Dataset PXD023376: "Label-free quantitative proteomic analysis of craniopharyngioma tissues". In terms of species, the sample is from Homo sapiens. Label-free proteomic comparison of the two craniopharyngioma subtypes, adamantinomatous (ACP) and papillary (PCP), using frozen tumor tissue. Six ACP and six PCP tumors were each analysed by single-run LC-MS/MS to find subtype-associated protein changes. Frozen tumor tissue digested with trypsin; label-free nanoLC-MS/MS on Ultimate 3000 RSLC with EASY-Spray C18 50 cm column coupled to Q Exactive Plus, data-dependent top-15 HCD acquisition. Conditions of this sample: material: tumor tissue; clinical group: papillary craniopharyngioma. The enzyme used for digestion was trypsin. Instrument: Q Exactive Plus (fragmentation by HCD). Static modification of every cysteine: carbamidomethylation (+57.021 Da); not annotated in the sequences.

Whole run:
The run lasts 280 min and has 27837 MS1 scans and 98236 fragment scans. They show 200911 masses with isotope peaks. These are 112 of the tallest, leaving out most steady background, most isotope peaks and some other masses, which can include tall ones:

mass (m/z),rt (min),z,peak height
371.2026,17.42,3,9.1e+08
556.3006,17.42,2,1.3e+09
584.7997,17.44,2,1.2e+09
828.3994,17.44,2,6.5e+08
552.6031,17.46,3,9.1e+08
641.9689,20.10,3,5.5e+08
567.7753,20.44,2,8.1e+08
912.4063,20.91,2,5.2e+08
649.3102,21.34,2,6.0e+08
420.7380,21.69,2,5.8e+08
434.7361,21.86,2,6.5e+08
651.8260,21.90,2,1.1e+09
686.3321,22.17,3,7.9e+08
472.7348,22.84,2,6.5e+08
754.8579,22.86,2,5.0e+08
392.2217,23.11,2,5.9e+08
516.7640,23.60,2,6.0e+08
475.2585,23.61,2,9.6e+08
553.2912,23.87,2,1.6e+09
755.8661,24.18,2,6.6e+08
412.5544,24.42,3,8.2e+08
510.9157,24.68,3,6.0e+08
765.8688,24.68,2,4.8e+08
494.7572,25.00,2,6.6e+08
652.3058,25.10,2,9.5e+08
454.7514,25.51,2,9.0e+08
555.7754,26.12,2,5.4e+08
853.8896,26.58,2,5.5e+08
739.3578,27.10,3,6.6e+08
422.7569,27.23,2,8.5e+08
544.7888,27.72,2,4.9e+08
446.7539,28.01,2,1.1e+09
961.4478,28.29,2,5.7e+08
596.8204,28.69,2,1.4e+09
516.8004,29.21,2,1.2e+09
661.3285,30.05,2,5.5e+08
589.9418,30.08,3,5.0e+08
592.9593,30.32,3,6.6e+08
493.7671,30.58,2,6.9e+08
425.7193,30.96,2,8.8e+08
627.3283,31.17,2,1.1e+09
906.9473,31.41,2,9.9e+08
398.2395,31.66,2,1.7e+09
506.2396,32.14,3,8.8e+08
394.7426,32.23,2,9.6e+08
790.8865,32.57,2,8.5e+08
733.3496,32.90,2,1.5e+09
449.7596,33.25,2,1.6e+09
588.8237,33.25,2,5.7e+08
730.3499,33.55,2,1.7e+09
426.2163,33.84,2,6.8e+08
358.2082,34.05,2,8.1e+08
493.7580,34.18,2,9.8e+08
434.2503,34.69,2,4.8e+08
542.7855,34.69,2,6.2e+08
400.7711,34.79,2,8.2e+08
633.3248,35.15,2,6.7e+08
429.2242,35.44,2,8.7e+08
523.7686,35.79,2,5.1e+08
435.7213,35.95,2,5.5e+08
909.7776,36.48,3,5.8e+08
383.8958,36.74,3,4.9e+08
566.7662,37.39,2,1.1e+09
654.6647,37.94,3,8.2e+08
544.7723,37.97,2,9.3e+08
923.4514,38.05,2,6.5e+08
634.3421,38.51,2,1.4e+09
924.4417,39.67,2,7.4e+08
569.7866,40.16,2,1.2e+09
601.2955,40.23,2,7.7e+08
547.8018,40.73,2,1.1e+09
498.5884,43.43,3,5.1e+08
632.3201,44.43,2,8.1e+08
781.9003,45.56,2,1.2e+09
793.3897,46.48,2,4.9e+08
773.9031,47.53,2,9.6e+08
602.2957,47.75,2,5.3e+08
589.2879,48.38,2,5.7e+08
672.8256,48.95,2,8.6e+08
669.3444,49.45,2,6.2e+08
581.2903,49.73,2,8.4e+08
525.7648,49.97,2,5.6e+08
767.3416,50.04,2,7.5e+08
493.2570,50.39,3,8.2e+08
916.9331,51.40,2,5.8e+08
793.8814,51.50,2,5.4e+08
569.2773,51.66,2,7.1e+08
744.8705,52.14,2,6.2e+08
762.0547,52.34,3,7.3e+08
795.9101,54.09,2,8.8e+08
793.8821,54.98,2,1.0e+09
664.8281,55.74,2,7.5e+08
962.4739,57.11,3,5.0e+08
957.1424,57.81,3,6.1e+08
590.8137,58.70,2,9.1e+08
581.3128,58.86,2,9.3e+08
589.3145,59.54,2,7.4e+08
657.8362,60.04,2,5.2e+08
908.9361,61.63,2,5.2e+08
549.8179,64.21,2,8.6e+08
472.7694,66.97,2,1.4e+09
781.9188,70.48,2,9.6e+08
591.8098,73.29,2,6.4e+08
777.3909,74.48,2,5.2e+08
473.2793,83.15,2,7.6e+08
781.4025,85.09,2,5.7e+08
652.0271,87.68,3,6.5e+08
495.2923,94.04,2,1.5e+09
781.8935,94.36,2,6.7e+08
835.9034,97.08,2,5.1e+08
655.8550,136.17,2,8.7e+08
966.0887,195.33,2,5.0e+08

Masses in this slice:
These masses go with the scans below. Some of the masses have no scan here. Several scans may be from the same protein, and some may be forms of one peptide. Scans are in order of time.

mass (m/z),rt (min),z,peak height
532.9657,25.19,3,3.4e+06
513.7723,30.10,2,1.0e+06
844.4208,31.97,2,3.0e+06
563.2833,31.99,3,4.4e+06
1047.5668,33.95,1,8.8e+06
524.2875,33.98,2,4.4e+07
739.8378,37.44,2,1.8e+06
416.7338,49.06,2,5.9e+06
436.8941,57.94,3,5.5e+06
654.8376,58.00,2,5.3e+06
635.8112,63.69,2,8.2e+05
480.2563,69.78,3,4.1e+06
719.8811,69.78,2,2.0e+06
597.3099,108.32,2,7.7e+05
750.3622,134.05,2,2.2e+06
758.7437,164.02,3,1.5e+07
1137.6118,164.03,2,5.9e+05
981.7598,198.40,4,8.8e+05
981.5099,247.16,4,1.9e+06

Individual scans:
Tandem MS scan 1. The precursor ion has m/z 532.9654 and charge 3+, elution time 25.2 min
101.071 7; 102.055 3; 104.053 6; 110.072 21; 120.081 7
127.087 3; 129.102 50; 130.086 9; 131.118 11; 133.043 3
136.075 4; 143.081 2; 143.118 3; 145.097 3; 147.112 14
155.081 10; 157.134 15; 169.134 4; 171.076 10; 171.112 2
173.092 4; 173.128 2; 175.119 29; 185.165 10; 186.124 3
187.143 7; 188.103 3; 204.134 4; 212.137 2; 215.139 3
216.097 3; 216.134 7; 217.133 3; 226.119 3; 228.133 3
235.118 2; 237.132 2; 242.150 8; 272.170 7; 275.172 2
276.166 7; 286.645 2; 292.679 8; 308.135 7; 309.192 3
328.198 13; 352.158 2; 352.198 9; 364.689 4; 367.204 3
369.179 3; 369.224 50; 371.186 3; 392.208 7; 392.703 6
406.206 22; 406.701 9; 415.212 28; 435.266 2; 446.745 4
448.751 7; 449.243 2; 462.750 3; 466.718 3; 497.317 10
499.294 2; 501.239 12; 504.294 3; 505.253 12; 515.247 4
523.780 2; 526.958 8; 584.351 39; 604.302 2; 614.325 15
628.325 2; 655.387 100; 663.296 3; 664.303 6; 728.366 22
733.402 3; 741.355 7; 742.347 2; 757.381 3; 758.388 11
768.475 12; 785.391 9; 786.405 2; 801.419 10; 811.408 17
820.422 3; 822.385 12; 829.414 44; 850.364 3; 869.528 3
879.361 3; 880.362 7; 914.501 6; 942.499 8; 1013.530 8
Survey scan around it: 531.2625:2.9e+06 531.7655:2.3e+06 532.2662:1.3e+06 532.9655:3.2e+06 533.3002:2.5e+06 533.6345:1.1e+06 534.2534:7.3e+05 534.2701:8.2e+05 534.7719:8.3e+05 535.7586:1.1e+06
Candidates:
1) SRQELNTIASKPPR (confidence 0.99)
Protein: Integrin alpha-M (ITGAM, P11215)
Labelled peaks:
mz,ion
175.119,y1
272.170,y2
369.224,y3
497.317,y4
584.351,y5
292.679,y5++
655.387,y6
328.198,y6++
768.475,y7
869.528,y8
435.266,y8++
501.239,b4
614.325,b5
728.366,b6
364.689,b6++
829.414,b7
415.212,b7++
942.499,b8
1013.530,b9
352.198,y3-NH3
811.408,b7-H2O
406.206,b7-H2O++
406.701,b7-NH3++
462.750,b8-H2O++
801.419,a7
914.501,a8
526.958,precursor-H2O+++
187.143,internal-TI-CO
188.103,internal-NT-CO
215.139,internal-TI
216.097,internal-NT
216.134,internal-SK
228.133,internal-LN
101.071,Q immonium
102.055,E immonium

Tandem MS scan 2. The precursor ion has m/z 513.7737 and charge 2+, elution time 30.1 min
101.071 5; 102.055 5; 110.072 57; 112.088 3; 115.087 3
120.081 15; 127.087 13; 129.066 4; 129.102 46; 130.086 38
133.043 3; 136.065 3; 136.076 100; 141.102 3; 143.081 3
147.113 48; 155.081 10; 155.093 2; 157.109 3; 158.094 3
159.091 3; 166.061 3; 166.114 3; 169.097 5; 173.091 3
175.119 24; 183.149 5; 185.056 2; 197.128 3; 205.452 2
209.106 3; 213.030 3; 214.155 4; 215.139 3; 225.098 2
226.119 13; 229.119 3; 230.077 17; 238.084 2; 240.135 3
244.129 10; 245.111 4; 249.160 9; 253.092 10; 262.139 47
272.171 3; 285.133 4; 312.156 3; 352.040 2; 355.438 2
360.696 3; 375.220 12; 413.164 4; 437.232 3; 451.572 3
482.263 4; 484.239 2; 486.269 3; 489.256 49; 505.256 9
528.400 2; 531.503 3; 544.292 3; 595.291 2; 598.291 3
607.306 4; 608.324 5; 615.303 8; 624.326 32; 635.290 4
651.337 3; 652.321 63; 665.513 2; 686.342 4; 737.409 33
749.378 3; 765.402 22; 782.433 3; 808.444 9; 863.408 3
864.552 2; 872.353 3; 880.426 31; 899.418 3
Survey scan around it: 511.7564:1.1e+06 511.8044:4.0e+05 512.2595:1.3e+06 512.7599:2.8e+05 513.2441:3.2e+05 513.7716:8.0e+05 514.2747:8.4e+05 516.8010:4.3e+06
Candidates:
1) RFANYIDK (confidence 0.98)
Protein: Vimentin (VIM, P08670)
Labelled peaks:
mz,ion
147.113,y1
262.139,y2
489.256,b4
652.321,b5
765.402,b6
880.426,b7
129.102,y1-H2O
130.086,y1-NH3
244.129,y2-H2O
245.111,y2-NH3
635.290,b5-NH3
863.408,b7-NH3
624.326,a5
737.409,a6
505.256,precursor-NH3++
229.119,internal-ID
112.088,R-NH3 immonium
120.081,F immonium
136.076,Y immonium

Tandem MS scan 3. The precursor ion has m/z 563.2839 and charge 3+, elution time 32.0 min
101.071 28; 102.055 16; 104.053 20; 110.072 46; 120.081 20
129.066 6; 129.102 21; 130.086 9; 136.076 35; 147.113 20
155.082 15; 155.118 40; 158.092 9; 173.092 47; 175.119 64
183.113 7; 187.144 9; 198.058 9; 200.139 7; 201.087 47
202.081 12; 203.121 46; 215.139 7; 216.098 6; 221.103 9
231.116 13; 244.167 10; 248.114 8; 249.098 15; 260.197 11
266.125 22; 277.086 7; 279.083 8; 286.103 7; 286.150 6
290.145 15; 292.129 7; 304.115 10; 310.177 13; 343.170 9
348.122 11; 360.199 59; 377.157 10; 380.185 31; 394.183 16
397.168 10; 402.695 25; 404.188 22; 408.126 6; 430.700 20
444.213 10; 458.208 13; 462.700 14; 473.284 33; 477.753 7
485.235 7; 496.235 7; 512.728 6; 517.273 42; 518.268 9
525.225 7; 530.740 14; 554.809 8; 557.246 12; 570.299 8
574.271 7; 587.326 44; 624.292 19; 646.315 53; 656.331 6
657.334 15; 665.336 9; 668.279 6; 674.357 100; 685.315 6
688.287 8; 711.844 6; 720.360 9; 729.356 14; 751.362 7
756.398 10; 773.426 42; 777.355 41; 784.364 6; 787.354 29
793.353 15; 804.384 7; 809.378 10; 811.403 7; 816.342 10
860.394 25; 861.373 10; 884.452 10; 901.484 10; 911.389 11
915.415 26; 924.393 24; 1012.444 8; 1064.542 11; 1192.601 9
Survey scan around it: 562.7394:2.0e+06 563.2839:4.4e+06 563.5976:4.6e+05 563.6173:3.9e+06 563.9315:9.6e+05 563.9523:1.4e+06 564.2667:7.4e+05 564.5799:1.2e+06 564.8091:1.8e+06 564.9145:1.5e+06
Candidates:
1) VMQHQYQVSNLGQR (confidence 0.99)
Protein: Integrin alpha-M (ITGAM, P11215)
Labelled peaks:
mz,ion
175.119,y1
360.199,y3
473.284,y4
587.326,y5
674.357,y6
773.426,y7
901.484,y8
1064.542,y9
1192.601,y10
665.336,y11++
231.116,b2
496.235,b4
624.292,b5
787.354,b6
394.183,b6++
915.415,b7
458.208,b7++
158.092,y1-NH3
286.150,y2-NH3
343.170,y3-NH3
570.299,y5-NH3
657.334,y6-NH3
756.398,y7-NH3
884.452,y8-NH3
656.331,y11-H2O++
720.360,y12-H2O++
203.121,a2
202.081,internal-SN
266.125,internal-QH
292.129,internal-QY
525.225,internal-MQHQ
557.246,internal-QHQY
101.071,Q immonium
104.053,M immonium
110.072,H immonium
136.076,Y immonium

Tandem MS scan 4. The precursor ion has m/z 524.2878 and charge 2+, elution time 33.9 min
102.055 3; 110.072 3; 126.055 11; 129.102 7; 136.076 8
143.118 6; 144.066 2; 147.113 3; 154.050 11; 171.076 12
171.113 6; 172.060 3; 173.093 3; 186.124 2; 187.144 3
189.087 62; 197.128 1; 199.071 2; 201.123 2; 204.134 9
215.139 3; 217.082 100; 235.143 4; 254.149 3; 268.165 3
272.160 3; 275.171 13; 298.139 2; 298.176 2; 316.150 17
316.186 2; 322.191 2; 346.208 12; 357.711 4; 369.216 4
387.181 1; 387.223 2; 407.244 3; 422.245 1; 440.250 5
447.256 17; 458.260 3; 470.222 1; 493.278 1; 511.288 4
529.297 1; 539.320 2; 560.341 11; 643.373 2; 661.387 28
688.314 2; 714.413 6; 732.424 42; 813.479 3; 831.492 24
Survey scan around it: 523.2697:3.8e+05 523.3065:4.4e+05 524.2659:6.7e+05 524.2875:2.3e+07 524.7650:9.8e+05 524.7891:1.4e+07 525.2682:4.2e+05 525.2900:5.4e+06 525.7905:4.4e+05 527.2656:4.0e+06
Candidates:
1) SEVATLTAAGK (confidence 0.99)
Protein: ATP synthase F(1) complex subunit gamma, mitochondrial (ATP5F1C, P36542)
Labelled peaks:
mz,ion
147.113,y1
204.134,y2
275.171,y3
346.208,y4
447.256,y5
560.341,y6
661.387,y7
732.424,y8
831.492,y9
217.082,b2
316.150,b3
129.102,y1-H2O
186.124,y2-H2O
272.160,y6-NH3++
643.373,y7-H2O
322.191,y7-H2O++
714.413,y8-H2O
357.711,y8-H2O++
813.479,y9-H2O
407.244,y9-H2O++
199.071,b2-H2O
298.139,b3-H2O
470.222,b5-H2O
189.087,a2
143.118,internal-VA-CO
171.113,internal-VA
173.093,internal-AT
187.144,internal-TL-CO
197.128,internal-TL-H2O
215.139,internal-TL
298.176,internal-TLT-H2O
316.186,internal-TLT
387.223,internal-ATLT
102.055,E immonium

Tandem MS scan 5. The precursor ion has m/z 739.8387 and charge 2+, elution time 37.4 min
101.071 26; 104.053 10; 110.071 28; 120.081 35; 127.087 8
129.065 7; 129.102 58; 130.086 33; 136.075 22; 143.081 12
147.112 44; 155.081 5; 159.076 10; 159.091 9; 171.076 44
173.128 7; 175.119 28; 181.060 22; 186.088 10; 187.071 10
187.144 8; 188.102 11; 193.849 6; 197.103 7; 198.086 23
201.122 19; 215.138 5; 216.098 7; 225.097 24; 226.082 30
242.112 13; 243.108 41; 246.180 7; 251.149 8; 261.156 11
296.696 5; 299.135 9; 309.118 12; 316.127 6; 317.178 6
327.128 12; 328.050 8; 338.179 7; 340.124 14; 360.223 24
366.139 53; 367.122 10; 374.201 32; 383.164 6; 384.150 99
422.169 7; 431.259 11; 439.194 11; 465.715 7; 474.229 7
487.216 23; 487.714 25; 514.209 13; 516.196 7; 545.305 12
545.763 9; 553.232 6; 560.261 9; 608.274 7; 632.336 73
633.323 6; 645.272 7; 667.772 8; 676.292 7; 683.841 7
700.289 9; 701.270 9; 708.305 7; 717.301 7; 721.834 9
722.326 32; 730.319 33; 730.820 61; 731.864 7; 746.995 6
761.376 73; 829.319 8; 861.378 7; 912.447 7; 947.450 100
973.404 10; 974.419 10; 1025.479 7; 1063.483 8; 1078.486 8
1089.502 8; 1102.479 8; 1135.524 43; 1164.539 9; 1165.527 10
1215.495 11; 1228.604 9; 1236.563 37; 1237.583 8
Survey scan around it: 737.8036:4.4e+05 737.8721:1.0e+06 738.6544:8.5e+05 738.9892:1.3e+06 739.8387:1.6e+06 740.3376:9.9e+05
Candidates:
1) QNTGMWESNANVK (confidence 0.99)
Protein: Integrin alpha-M (ITGAM, P11215)
Labelled peaks:
mz,ion
147.112,y1
246.180,y2
360.223,y3
431.259,y4
545.305,y5
632.336,y6
761.376,y7
947.450,y8
474.229,y8++
1078.486,y9
1135.524,y10
1236.563,y11
243.108,b2
129.102,y1-H2O
130.086,y1-NH3
465.715,y8-NH3++
225.097,b2-H2O
226.082,b2-NH3
327.128,b3-NH3
383.164,b4-H2O
384.150,b4-NH3
514.209,b5-H2O
700.289,b6-H2O
701.270,b6-NH3
829.319,b7-H2O
1215.495,b11-H2O
101.071,a1
730.820,precursor-H2O++
159.076,internal-TG
186.088,internal-NA
188.102,internal-NT-CO
198.086,internal-NT-H2O
216.098,internal-NT
316.127,internal-WE
104.053,M immonium
159.091,W immonium

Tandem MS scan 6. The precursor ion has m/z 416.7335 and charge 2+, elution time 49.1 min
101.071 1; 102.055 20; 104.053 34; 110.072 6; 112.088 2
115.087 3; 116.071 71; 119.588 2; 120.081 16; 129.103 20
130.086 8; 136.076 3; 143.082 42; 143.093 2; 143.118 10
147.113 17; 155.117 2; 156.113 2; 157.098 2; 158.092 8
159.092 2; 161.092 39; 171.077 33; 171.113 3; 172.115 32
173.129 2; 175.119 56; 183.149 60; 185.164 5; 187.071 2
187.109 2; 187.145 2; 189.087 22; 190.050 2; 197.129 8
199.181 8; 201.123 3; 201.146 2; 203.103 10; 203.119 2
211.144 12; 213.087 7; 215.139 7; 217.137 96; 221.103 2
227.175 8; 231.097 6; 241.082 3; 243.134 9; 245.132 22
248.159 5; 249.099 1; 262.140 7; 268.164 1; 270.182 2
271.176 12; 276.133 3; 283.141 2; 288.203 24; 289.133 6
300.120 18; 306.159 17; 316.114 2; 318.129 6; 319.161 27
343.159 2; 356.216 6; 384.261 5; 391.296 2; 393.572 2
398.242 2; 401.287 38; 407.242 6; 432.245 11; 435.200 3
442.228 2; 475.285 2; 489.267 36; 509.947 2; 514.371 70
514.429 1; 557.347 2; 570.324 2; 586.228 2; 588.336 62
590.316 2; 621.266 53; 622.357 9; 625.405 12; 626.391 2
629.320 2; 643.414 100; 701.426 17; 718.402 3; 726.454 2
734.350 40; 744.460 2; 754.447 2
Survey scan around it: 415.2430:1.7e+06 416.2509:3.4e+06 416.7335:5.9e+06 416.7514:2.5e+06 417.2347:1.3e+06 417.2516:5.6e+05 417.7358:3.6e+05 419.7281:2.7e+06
Candidates:
1) MLVGIGDK (confidence 0.99)
Protein: ATP synthase F(1) complex subunit gamma, mitochondrial (ATP5F1C, P36542)
Labelled peaks:
mz,ion
147.113,y1
262.140,y2
319.161,y3
432.245,y4
489.267,y5
588.336,y6
701.426,y7
245.132,b2
129.103,y1-H2O
130.086,y1-NH3
570.324,y6-H2O
217.137,a2
270.182,internal-LVG
343.159,internal-GIGD
104.053,M immonium

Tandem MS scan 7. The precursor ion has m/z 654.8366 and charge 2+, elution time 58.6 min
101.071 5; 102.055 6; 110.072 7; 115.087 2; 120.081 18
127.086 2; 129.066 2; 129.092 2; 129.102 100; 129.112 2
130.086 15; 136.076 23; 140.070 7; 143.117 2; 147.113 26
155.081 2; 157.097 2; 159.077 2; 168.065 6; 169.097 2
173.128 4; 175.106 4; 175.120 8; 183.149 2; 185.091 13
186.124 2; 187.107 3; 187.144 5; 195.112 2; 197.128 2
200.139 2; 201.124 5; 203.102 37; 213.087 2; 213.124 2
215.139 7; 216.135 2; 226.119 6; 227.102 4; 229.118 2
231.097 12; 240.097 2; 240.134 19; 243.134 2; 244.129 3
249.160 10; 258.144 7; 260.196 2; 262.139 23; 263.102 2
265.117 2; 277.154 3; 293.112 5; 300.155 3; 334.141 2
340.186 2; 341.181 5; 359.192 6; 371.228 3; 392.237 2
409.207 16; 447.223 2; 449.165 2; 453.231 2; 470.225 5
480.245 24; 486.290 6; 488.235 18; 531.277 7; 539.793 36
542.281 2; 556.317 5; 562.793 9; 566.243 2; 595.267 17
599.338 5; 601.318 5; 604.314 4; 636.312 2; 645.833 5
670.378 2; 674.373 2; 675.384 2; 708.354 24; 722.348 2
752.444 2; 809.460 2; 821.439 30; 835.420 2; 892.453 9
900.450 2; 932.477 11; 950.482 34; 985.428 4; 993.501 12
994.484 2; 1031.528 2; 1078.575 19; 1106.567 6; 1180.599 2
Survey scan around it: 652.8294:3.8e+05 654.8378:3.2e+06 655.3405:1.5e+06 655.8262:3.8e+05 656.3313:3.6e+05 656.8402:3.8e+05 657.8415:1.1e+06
Candidates:
1) TEKEILDAFDK (confidence 0.99)
Protein: Prosaposin (PSAP, P07602)
Labelled peaks:
mz,ion
147.113,y1
262.139,y2
409.207,y3
480.245,y4
595.267,y5
708.354,y6
821.439,y7
950.482,y8
1078.575,y9
539.793,y9++
604.314,y10++
231.097,b2
359.192,b3
488.235,b4
601.318,b5
129.102,y1-H2O
130.086,y1-NH3
244.129,y2-H2O
932.477,y8-H2O
531.277,y9-NH3++
213.087,b2-H2O
341.181,b3-H2O
470.225,b4-H2O
203.102,a2
645.833,precursor-H2O++
201.124,internal-LD-CO
215.139,internal-EI-CO
229.118,internal-LD
240.134,internal-EK-H2O
243.134,internal-EI
258.144,internal-EK
263.102,internal-FD
300.155,internal-LDA
334.141,internal-DAF
371.228,internal-KEI
447.223,internal-LDAF
449.165,internal-DAFD
102.055,E immonium
120.081,F immonium

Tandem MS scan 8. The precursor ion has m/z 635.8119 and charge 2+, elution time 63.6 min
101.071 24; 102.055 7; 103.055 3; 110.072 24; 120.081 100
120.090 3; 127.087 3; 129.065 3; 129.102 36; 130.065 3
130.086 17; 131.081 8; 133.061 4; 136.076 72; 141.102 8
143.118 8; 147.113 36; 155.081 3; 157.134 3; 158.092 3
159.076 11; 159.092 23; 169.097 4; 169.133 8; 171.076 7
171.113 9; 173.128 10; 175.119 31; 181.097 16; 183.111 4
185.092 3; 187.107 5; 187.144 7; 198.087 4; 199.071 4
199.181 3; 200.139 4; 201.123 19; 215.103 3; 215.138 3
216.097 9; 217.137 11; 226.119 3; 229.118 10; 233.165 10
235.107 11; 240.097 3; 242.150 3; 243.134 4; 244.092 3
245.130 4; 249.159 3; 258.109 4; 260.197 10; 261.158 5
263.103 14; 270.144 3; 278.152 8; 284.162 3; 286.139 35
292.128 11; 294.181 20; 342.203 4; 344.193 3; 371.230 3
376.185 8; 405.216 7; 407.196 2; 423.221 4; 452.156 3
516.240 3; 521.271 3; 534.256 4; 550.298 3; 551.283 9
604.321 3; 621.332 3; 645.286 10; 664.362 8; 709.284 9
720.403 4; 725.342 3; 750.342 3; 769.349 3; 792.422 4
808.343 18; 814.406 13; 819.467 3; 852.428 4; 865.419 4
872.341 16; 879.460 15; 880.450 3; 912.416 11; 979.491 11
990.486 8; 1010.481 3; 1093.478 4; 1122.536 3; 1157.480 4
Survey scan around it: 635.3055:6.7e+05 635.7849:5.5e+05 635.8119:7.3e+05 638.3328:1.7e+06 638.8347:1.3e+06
Candidates:
1) YQCVVLTEMK (confidence 0.99)
Protein: Ubiquitin-like modifier-activating enzyme 6 (UBA6, A0AVT1)
Labelled peaks:
mz,ion
147.113,y1
278.152,y2
407.196,y3
621.332,y5
720.403,y6
819.467,y7
979.491,y8
292.128,b2
452.156,b3
129.102,y1-H2O
130.086,y1-NH3
101.071,Q immonium
102.055,E immonium
136.076,Y immonium

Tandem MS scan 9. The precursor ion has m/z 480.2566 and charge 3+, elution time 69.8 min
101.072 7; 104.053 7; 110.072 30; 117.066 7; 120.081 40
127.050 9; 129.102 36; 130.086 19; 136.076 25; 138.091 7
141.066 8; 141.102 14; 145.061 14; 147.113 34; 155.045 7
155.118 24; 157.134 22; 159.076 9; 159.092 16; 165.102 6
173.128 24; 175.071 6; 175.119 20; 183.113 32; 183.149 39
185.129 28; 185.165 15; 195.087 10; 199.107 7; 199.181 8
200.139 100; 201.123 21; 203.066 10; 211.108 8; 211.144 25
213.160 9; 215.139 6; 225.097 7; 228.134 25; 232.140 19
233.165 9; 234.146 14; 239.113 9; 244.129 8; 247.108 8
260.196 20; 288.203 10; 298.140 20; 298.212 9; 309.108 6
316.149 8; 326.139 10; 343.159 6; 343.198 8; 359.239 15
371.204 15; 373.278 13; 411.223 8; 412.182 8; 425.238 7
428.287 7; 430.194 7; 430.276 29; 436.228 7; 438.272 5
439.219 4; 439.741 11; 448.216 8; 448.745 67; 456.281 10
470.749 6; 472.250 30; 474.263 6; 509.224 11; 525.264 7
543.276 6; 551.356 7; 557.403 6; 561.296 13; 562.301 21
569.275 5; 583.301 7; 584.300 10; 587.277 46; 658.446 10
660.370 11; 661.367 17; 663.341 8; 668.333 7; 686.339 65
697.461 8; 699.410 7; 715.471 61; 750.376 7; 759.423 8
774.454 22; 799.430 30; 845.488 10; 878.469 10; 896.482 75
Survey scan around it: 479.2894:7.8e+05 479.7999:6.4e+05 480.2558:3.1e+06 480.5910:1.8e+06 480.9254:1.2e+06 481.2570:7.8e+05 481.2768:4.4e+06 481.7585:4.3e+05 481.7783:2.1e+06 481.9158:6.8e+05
Candidates:
1) NLDSLPLVDTHSK (confidence 0.99)
Protein: Vimentin (VIM, P08670)
Labelled peaks:
mz,ion
147.113,y1
234.146,y2
371.204,y3
472.250,y4
587.277,y5
686.339,y6
799.430,y7
896.482,y8
448.745,y8++
228.134,b2
343.159,b3
430.194,b4
543.276,b5
129.102,y1-H2O
130.086,y1-NH3
668.333,y6-H2O
878.469,y8-H2O
439.741,y8-H2O++
211.108,b2-NH3
326.139,b3-NH3
412.182,b4-H2O
525.264,b5-H2O
200.139,a2
298.140,internal-LDS-H2O
316.149,internal-LDS
425.238,internal-PLVD
663.341,internal-PLVDTH
110.072,H immonium

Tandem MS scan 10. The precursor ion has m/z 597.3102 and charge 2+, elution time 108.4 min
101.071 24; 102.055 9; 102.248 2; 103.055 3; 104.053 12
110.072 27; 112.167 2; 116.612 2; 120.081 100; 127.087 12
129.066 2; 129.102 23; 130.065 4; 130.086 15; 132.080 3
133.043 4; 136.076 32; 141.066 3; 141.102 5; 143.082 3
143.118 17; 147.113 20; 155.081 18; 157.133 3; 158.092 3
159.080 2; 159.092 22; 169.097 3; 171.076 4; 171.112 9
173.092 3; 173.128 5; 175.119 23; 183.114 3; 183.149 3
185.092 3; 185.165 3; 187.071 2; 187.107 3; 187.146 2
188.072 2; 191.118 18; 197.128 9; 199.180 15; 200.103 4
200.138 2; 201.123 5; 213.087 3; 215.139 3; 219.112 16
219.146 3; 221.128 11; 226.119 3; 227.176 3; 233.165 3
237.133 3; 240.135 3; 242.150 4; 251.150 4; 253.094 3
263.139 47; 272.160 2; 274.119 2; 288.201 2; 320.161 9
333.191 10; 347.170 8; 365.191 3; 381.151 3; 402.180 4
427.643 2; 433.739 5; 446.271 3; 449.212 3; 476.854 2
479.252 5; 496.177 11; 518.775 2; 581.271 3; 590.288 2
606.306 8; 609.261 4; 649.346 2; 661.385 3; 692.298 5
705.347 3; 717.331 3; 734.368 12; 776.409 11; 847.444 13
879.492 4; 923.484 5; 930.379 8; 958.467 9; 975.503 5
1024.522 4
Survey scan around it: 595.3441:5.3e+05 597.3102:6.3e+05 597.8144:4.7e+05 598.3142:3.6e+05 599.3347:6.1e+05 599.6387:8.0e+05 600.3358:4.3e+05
Candidates:
1) FAQLQCLWK (confidence 0.99)
Protein: Solute carrier family 66 member 3 (SLC66A3, Q8N755)
Labelled peaks:
mz,ion
147.113,y1
333.191,y2
446.271,y3
606.306,y4
734.368,y5
847.444,y6
975.503,y7
219.112,b2
347.170,b3
129.102,y1-H2O
130.086,y1-NH3
717.331,y5-NH3
958.467,y7-NH3
191.118,a2
402.180,internal-LQC
101.071,Q immonium
120.081,F immonium
133.043,C(cam) immonium
159.092,W immonium

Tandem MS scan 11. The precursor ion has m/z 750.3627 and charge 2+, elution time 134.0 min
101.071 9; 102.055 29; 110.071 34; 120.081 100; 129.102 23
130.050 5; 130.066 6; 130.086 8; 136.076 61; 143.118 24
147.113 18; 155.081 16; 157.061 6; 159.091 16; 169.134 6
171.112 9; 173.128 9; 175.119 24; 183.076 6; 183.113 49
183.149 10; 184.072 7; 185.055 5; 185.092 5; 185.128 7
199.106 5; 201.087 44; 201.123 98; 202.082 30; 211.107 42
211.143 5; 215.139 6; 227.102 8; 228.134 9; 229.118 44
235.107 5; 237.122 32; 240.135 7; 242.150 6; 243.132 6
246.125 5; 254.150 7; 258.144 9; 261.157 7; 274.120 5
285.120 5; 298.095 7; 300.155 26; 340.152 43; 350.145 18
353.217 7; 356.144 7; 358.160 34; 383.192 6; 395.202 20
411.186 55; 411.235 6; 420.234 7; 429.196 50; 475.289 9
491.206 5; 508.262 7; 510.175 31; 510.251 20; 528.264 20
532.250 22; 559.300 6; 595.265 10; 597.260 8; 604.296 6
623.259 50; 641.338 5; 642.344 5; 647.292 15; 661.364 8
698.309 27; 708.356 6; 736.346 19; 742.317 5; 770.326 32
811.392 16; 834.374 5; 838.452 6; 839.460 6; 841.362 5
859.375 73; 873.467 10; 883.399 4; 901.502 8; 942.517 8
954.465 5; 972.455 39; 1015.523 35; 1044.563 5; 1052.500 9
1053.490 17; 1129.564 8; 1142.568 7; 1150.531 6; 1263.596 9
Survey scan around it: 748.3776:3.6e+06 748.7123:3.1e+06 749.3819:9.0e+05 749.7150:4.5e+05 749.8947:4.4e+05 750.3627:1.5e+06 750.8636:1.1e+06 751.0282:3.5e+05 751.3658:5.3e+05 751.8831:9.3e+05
Candidates:
1) EVEAVIPDHCIFA (confidence 0.99)
Protein: Trifunctional enzyme subunit alpha, mitochondrial (HADHA, P40939)
Labelled peaks:
mz,ion
237.122,y2
647.292,y5
859.375,y7
972.455,y8
1142.568,y10
229.118,b2
358.160,b3
429.196,b4
528.264,b5
641.338,b6
1150.531,b10
1263.596,b11
841.362,y7-H2O
211.107,b2-H2O
340.152,b3-H2O
411.186,b4-H2O
510.251,b5-H2O
102.055,a1
201.123,a2
143.118,internal-AV-CO
171.112,internal-AV
183.076,internal-EA-H2O
183.149,internal-IP-CO
201.087,internal-EA
211.143,internal-IP
246.125,internal-CI-CO
261.157,internal-IF
274.120,internal-CI
298.095,internal-HC
300.155,internal-VEA
350.145,internal-PDH
510.175,internal-PDHC
623.259,internal-PDHCI
770.326,internal-PDHCIF
110.071,H immonium
120.081,F immonium

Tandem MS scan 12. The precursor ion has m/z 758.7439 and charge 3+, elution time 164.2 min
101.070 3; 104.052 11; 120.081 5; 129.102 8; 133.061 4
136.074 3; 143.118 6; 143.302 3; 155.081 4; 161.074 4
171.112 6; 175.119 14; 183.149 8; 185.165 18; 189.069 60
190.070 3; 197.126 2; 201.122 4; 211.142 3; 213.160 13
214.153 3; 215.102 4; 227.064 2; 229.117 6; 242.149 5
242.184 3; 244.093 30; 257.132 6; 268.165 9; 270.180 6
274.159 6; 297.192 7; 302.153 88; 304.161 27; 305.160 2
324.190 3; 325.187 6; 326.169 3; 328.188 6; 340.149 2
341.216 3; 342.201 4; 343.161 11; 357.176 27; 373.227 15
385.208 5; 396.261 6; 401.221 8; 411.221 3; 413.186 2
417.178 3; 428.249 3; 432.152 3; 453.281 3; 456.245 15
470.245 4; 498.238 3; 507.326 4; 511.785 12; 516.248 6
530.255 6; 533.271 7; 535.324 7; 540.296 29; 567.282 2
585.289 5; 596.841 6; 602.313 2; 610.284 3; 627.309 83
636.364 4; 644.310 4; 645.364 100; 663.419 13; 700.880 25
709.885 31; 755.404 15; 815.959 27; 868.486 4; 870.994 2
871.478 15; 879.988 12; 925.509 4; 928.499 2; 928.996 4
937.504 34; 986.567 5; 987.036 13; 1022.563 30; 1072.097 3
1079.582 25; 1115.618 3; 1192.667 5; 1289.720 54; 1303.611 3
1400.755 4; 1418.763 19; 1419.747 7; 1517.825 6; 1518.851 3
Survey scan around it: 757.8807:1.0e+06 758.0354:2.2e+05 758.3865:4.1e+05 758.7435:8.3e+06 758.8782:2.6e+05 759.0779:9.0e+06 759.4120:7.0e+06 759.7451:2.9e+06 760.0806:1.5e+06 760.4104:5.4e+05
Candidates:
1) MGLVDQLVEPLGPGLKPPEER (confidence 0.99)
Protein: Trifunctional enzyme subunit alpha, mitochondrial (HADHA, P40939)
Labelled peaks:
mz,ion
175.119,y1
304.161,y2
530.255,y4
627.309,y5
755.404,y6
868.486,y7
925.509,y8
1022.563,y9
511.785,y9++
1079.582,y10
540.296,y10++
1192.667,y11
596.841,y11++
1289.720,y12
645.364,y12++
1418.763,y13
709.885,y13++
1517.825,y14
815.959,y15++
879.988,y16++
937.504,y17++
987.036,y18++
1072.097,y20++
189.069,b2
302.153,b3
401.221,b4
516.248,b5
644.310,b6
610.284,y5-NH3
636.364,y12-H2O++
1400.755,y13-H2O
700.880,y13-H2O++
871.478,y16-NH3++
928.499,y17-H2O++
928.996,y17-NH3++
498.238,b5-H2O
161.074,a2
274.159,a3
373.227,a4
143.118,internal-GL-CO
155.081,internal-GP
171.112,internal-GL
183.149,internal-PL-CO
185.165,internal-LV-CO
201.122,internal-VE-CO
211.142,internal-PL
213.160,internal-LV
214.153,internal-QL-CO
215.102,internal-VD
229.117,internal-VE
242.149,internal-QL
244.093,internal-DQ
268.165,internal-PLG
270.180,internal-GLV
324.190,internal-LVE-H2O
325.187,internal-LGPG
326.169,internal-VEP
328.188,internal-LVD
341.216,internal-QLV
342.201,internal-LVE
343.161,internal-VDQ
357.176,internal-DQL
385.208,internal-GLVD
396.261,internal-PGLK
456.245,internal-LVDQ
535.324,internal-PLGPGL
101.070,Q immonium
104.052,M immonium

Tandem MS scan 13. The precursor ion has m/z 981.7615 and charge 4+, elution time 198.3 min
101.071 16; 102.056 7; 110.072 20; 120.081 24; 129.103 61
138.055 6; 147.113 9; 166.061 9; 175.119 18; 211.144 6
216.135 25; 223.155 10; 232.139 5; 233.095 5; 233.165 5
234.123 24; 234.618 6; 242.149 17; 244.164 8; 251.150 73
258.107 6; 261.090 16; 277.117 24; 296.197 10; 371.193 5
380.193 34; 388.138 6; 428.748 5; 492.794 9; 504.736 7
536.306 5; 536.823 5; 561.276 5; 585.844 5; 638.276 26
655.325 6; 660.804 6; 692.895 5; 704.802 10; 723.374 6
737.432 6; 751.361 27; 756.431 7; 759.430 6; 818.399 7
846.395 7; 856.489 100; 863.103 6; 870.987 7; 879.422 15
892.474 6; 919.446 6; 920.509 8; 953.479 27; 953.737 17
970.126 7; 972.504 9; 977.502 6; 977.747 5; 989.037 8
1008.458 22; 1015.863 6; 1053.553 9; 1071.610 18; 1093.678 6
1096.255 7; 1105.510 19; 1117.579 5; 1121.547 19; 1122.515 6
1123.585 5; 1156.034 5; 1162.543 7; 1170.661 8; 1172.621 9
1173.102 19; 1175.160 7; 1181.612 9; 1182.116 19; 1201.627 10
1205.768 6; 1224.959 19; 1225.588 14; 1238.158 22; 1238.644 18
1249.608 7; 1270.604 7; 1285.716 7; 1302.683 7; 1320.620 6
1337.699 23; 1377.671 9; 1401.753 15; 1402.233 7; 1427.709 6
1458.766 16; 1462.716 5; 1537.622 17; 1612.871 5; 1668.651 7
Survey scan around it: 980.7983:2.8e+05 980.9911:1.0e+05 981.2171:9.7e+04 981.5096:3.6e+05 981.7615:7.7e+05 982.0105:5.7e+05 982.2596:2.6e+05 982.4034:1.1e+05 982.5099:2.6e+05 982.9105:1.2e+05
Candidates:
1) LHEEEIQELQAQIQEQHVQIDVDVSKPDLTAALR selected as M+1 (confidence 0.35)
2) LHEEEIQELQAQIQ[+0.9840]EQHVQIDVDVSKPDLTAALR (confidence 0.20)
3) LHEEEIQELQAQIQEQ[+0.9840]HVQIDVDVSKPDLTAALR (confidence 0.15)
4) LHEEEIQELQAQ[+0.9840]IQEQHVQIDVDVSKPDLTAALR (confidence 0.15)
Protein: Vimentin (VIM, P08670)
Labelled peaks (top candidate):
mz,ion
175.119,y1
759.430,y7
856.489,y8
428.748,y8++
492.794,y9++
1071.610,y10
536.306,y10++
585.844,y11++
1285.716,y12
692.895,y13++
1612.871,y15
870.987,y16++
920.509,y17++
989.037,y18++
1117.579,y20++
1181.612,y21++
1238.158,y22++
1337.699,y24++
1401.753,y25++
1224.959,y32+++
251.150,b2
380.193,b3
638.276,b5
751.361,b6
879.422,b7
1008.458,b8
504.736,b8++
1121.547,b9
561.276,b9++
1249.608,b10
1320.620,b11
1172.621,y21-H2O++
1173.102,y21-NH3++
223.155,a2
216.135,internal-SK
242.149,internal-IQ
258.107,internal-QE
371.193,internal-EIQ
101.071,Q immonium
102.056,E immonium
110.072,H immonium
1182.116,y21++ M+1

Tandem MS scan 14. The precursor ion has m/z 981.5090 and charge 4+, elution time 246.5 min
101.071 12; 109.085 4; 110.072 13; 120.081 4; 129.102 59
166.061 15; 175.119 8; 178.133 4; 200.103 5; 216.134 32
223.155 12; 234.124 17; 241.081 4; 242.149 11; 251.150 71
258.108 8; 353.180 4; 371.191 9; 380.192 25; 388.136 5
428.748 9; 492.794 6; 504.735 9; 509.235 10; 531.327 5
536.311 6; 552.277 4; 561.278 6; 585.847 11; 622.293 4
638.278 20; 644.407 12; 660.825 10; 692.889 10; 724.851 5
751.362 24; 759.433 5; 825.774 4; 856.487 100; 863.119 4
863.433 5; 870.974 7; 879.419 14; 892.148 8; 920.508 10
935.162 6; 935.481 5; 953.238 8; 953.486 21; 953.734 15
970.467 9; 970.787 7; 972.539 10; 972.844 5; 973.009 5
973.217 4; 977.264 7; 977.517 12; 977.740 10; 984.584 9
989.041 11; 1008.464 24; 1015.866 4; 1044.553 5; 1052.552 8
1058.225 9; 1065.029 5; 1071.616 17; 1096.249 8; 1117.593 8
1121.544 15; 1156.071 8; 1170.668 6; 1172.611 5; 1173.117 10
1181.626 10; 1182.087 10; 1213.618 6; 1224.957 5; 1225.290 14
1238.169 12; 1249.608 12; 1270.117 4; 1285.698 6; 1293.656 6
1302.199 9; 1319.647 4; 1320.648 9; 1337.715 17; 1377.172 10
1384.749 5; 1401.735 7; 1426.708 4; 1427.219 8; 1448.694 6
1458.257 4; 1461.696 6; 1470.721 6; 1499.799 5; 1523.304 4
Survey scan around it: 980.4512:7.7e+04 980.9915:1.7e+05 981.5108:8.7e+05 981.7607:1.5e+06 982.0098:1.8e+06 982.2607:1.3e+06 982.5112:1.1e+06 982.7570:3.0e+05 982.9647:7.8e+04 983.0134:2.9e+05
Candidates:
1) LHEEEIQELQAQIQEQHVQIDVDVSKPDLTAALR (confidence 0.99)
Protein: Vimentin (VIM, P08670)
Labelled peaks:
mz,ion
175.119,y1
531.327,y5
644.407,y6
759.433,y7
856.487,y8
428.748,y8++
984.584,y9
492.794,y9++
1071.616,y10
536.311,y10++
1170.668,y11
585.847,y11++
1285.698,y12
692.889,y13++
1499.799,y14
870.974,y16++
920.508,y17++
989.041,y18++
1117.593,y20++
1181.626,y21++
1238.169,y22++
825.774,y22+++
1302.199,y23++
1337.715,y24++
892.148,y24+++
1401.735,y25++
1458.257,y26++
972.539,y26+++
1058.225,y28+++
1224.957,y32+++
953.238,y33++++
251.150,b2
380.192,b3
509.235,b4
638.278,b5
751.362,b6
879.419,b7
1008.464,b8
504.735,b8++
1121.544,b9
561.278,b9++
1249.608,b10
1320.648,b11
660.825,b11++
1448.694,b12
724.851,b12++
1156.071,b19++
1270.117,b21++
1319.647,b22++
1377.172,b23++
1426.708,b24++
1044.553,y19-NH3++
1172.611,y21-H2O++
1173.117,y21-NH3++
1293.656,y23-NH3++
552.277,b9-H2O++
1461.696,b25-NH3++
223.155,a2
977.264,precursor-NH3++++
200.103,internal-QA
216.134,internal-SK
242.149,internal-IQ
258.108,internal-QE
353.180,internal-EIQ-H2O
371.191,internal-EIQ
388.136,internal-EEE
101.071,Q immonium
110.072,H immonium
953.486,y33++++ M+1
953.734,y33++++ M+2
977.517,precursor-NH3++++ M+1
1225.290,y32+++ M+1
1427.219,b24++ M+1

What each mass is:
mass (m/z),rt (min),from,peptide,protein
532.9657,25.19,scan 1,SRQELNTIASKPPR,ITGAM
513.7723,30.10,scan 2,RFANYIDK,VIM
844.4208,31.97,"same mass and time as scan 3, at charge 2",VMQHQYQVSNLGQR,ITGAM
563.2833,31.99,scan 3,VMQHQYQVSNLGQR,ITGAM
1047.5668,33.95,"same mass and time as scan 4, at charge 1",SEVATLTAAGK,ATP5F1C
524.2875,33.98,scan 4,SEVATLTAAGK,ATP5F1C
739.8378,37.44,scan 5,QNTGMWESNANVK,ITGAM
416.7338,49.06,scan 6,MLVGIGDK,ATP5F1C
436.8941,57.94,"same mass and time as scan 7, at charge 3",TEKEILDAFDK,PSAP
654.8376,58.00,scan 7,TEKEILDAFDK,PSAP
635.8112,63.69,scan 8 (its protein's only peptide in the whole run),YQCVVLTEMK,UBA6 (rests on one peptide)
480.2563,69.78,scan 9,NLDSLPLVDTHSK,VIM
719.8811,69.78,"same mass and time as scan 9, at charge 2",NLDSLPLVDTHSK,VIM
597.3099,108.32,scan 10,FAQLQCLWK,SLC66A3
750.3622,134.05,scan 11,EVEAVIPDHCIFA,HADHA
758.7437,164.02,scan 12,MGLVDQLVEPLGPGLKPPEER,HADHA
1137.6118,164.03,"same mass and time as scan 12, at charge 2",MGLVDQLVEPLGPGLKPPEER,HADHA
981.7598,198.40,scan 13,LHEEEIQELQAQIQEQHVQIDVDVSKPDLTAALR selected as M+1 (modification uncertain),VIM
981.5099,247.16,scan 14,LHEEEIQELQAQIQEQHVQIDVDVSKPDLTAALR,VIM

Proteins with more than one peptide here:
- Scans 1, 3 and 5: 3 peptides of Integrin alpha-M (ITGAM, P11215). These scans cover residues 296-309, 437-449 and 950-963 of its 1152 residues.
- Scans 2, 9, 13 and 14: 3 peptides of Vimentin (VIM, P08670). These scans cover residues 113-120, 237-270 and 427-439 of its 466 residues.
- Scans 4 and 6: 2 peptides of ATP synthase F(1) complex subunit gamma, mitochondrial (ATP5F1C, P36542). These scans cover residues 116-126 and 129-136 of its 298 residues.
- Scans 11 and 12: 2 peptides of Trifunctional enzyme subunit alpha, mitochondrial (HADHA, P40939). These scans cover residues 215-235 and 461-473 of its 763 residues.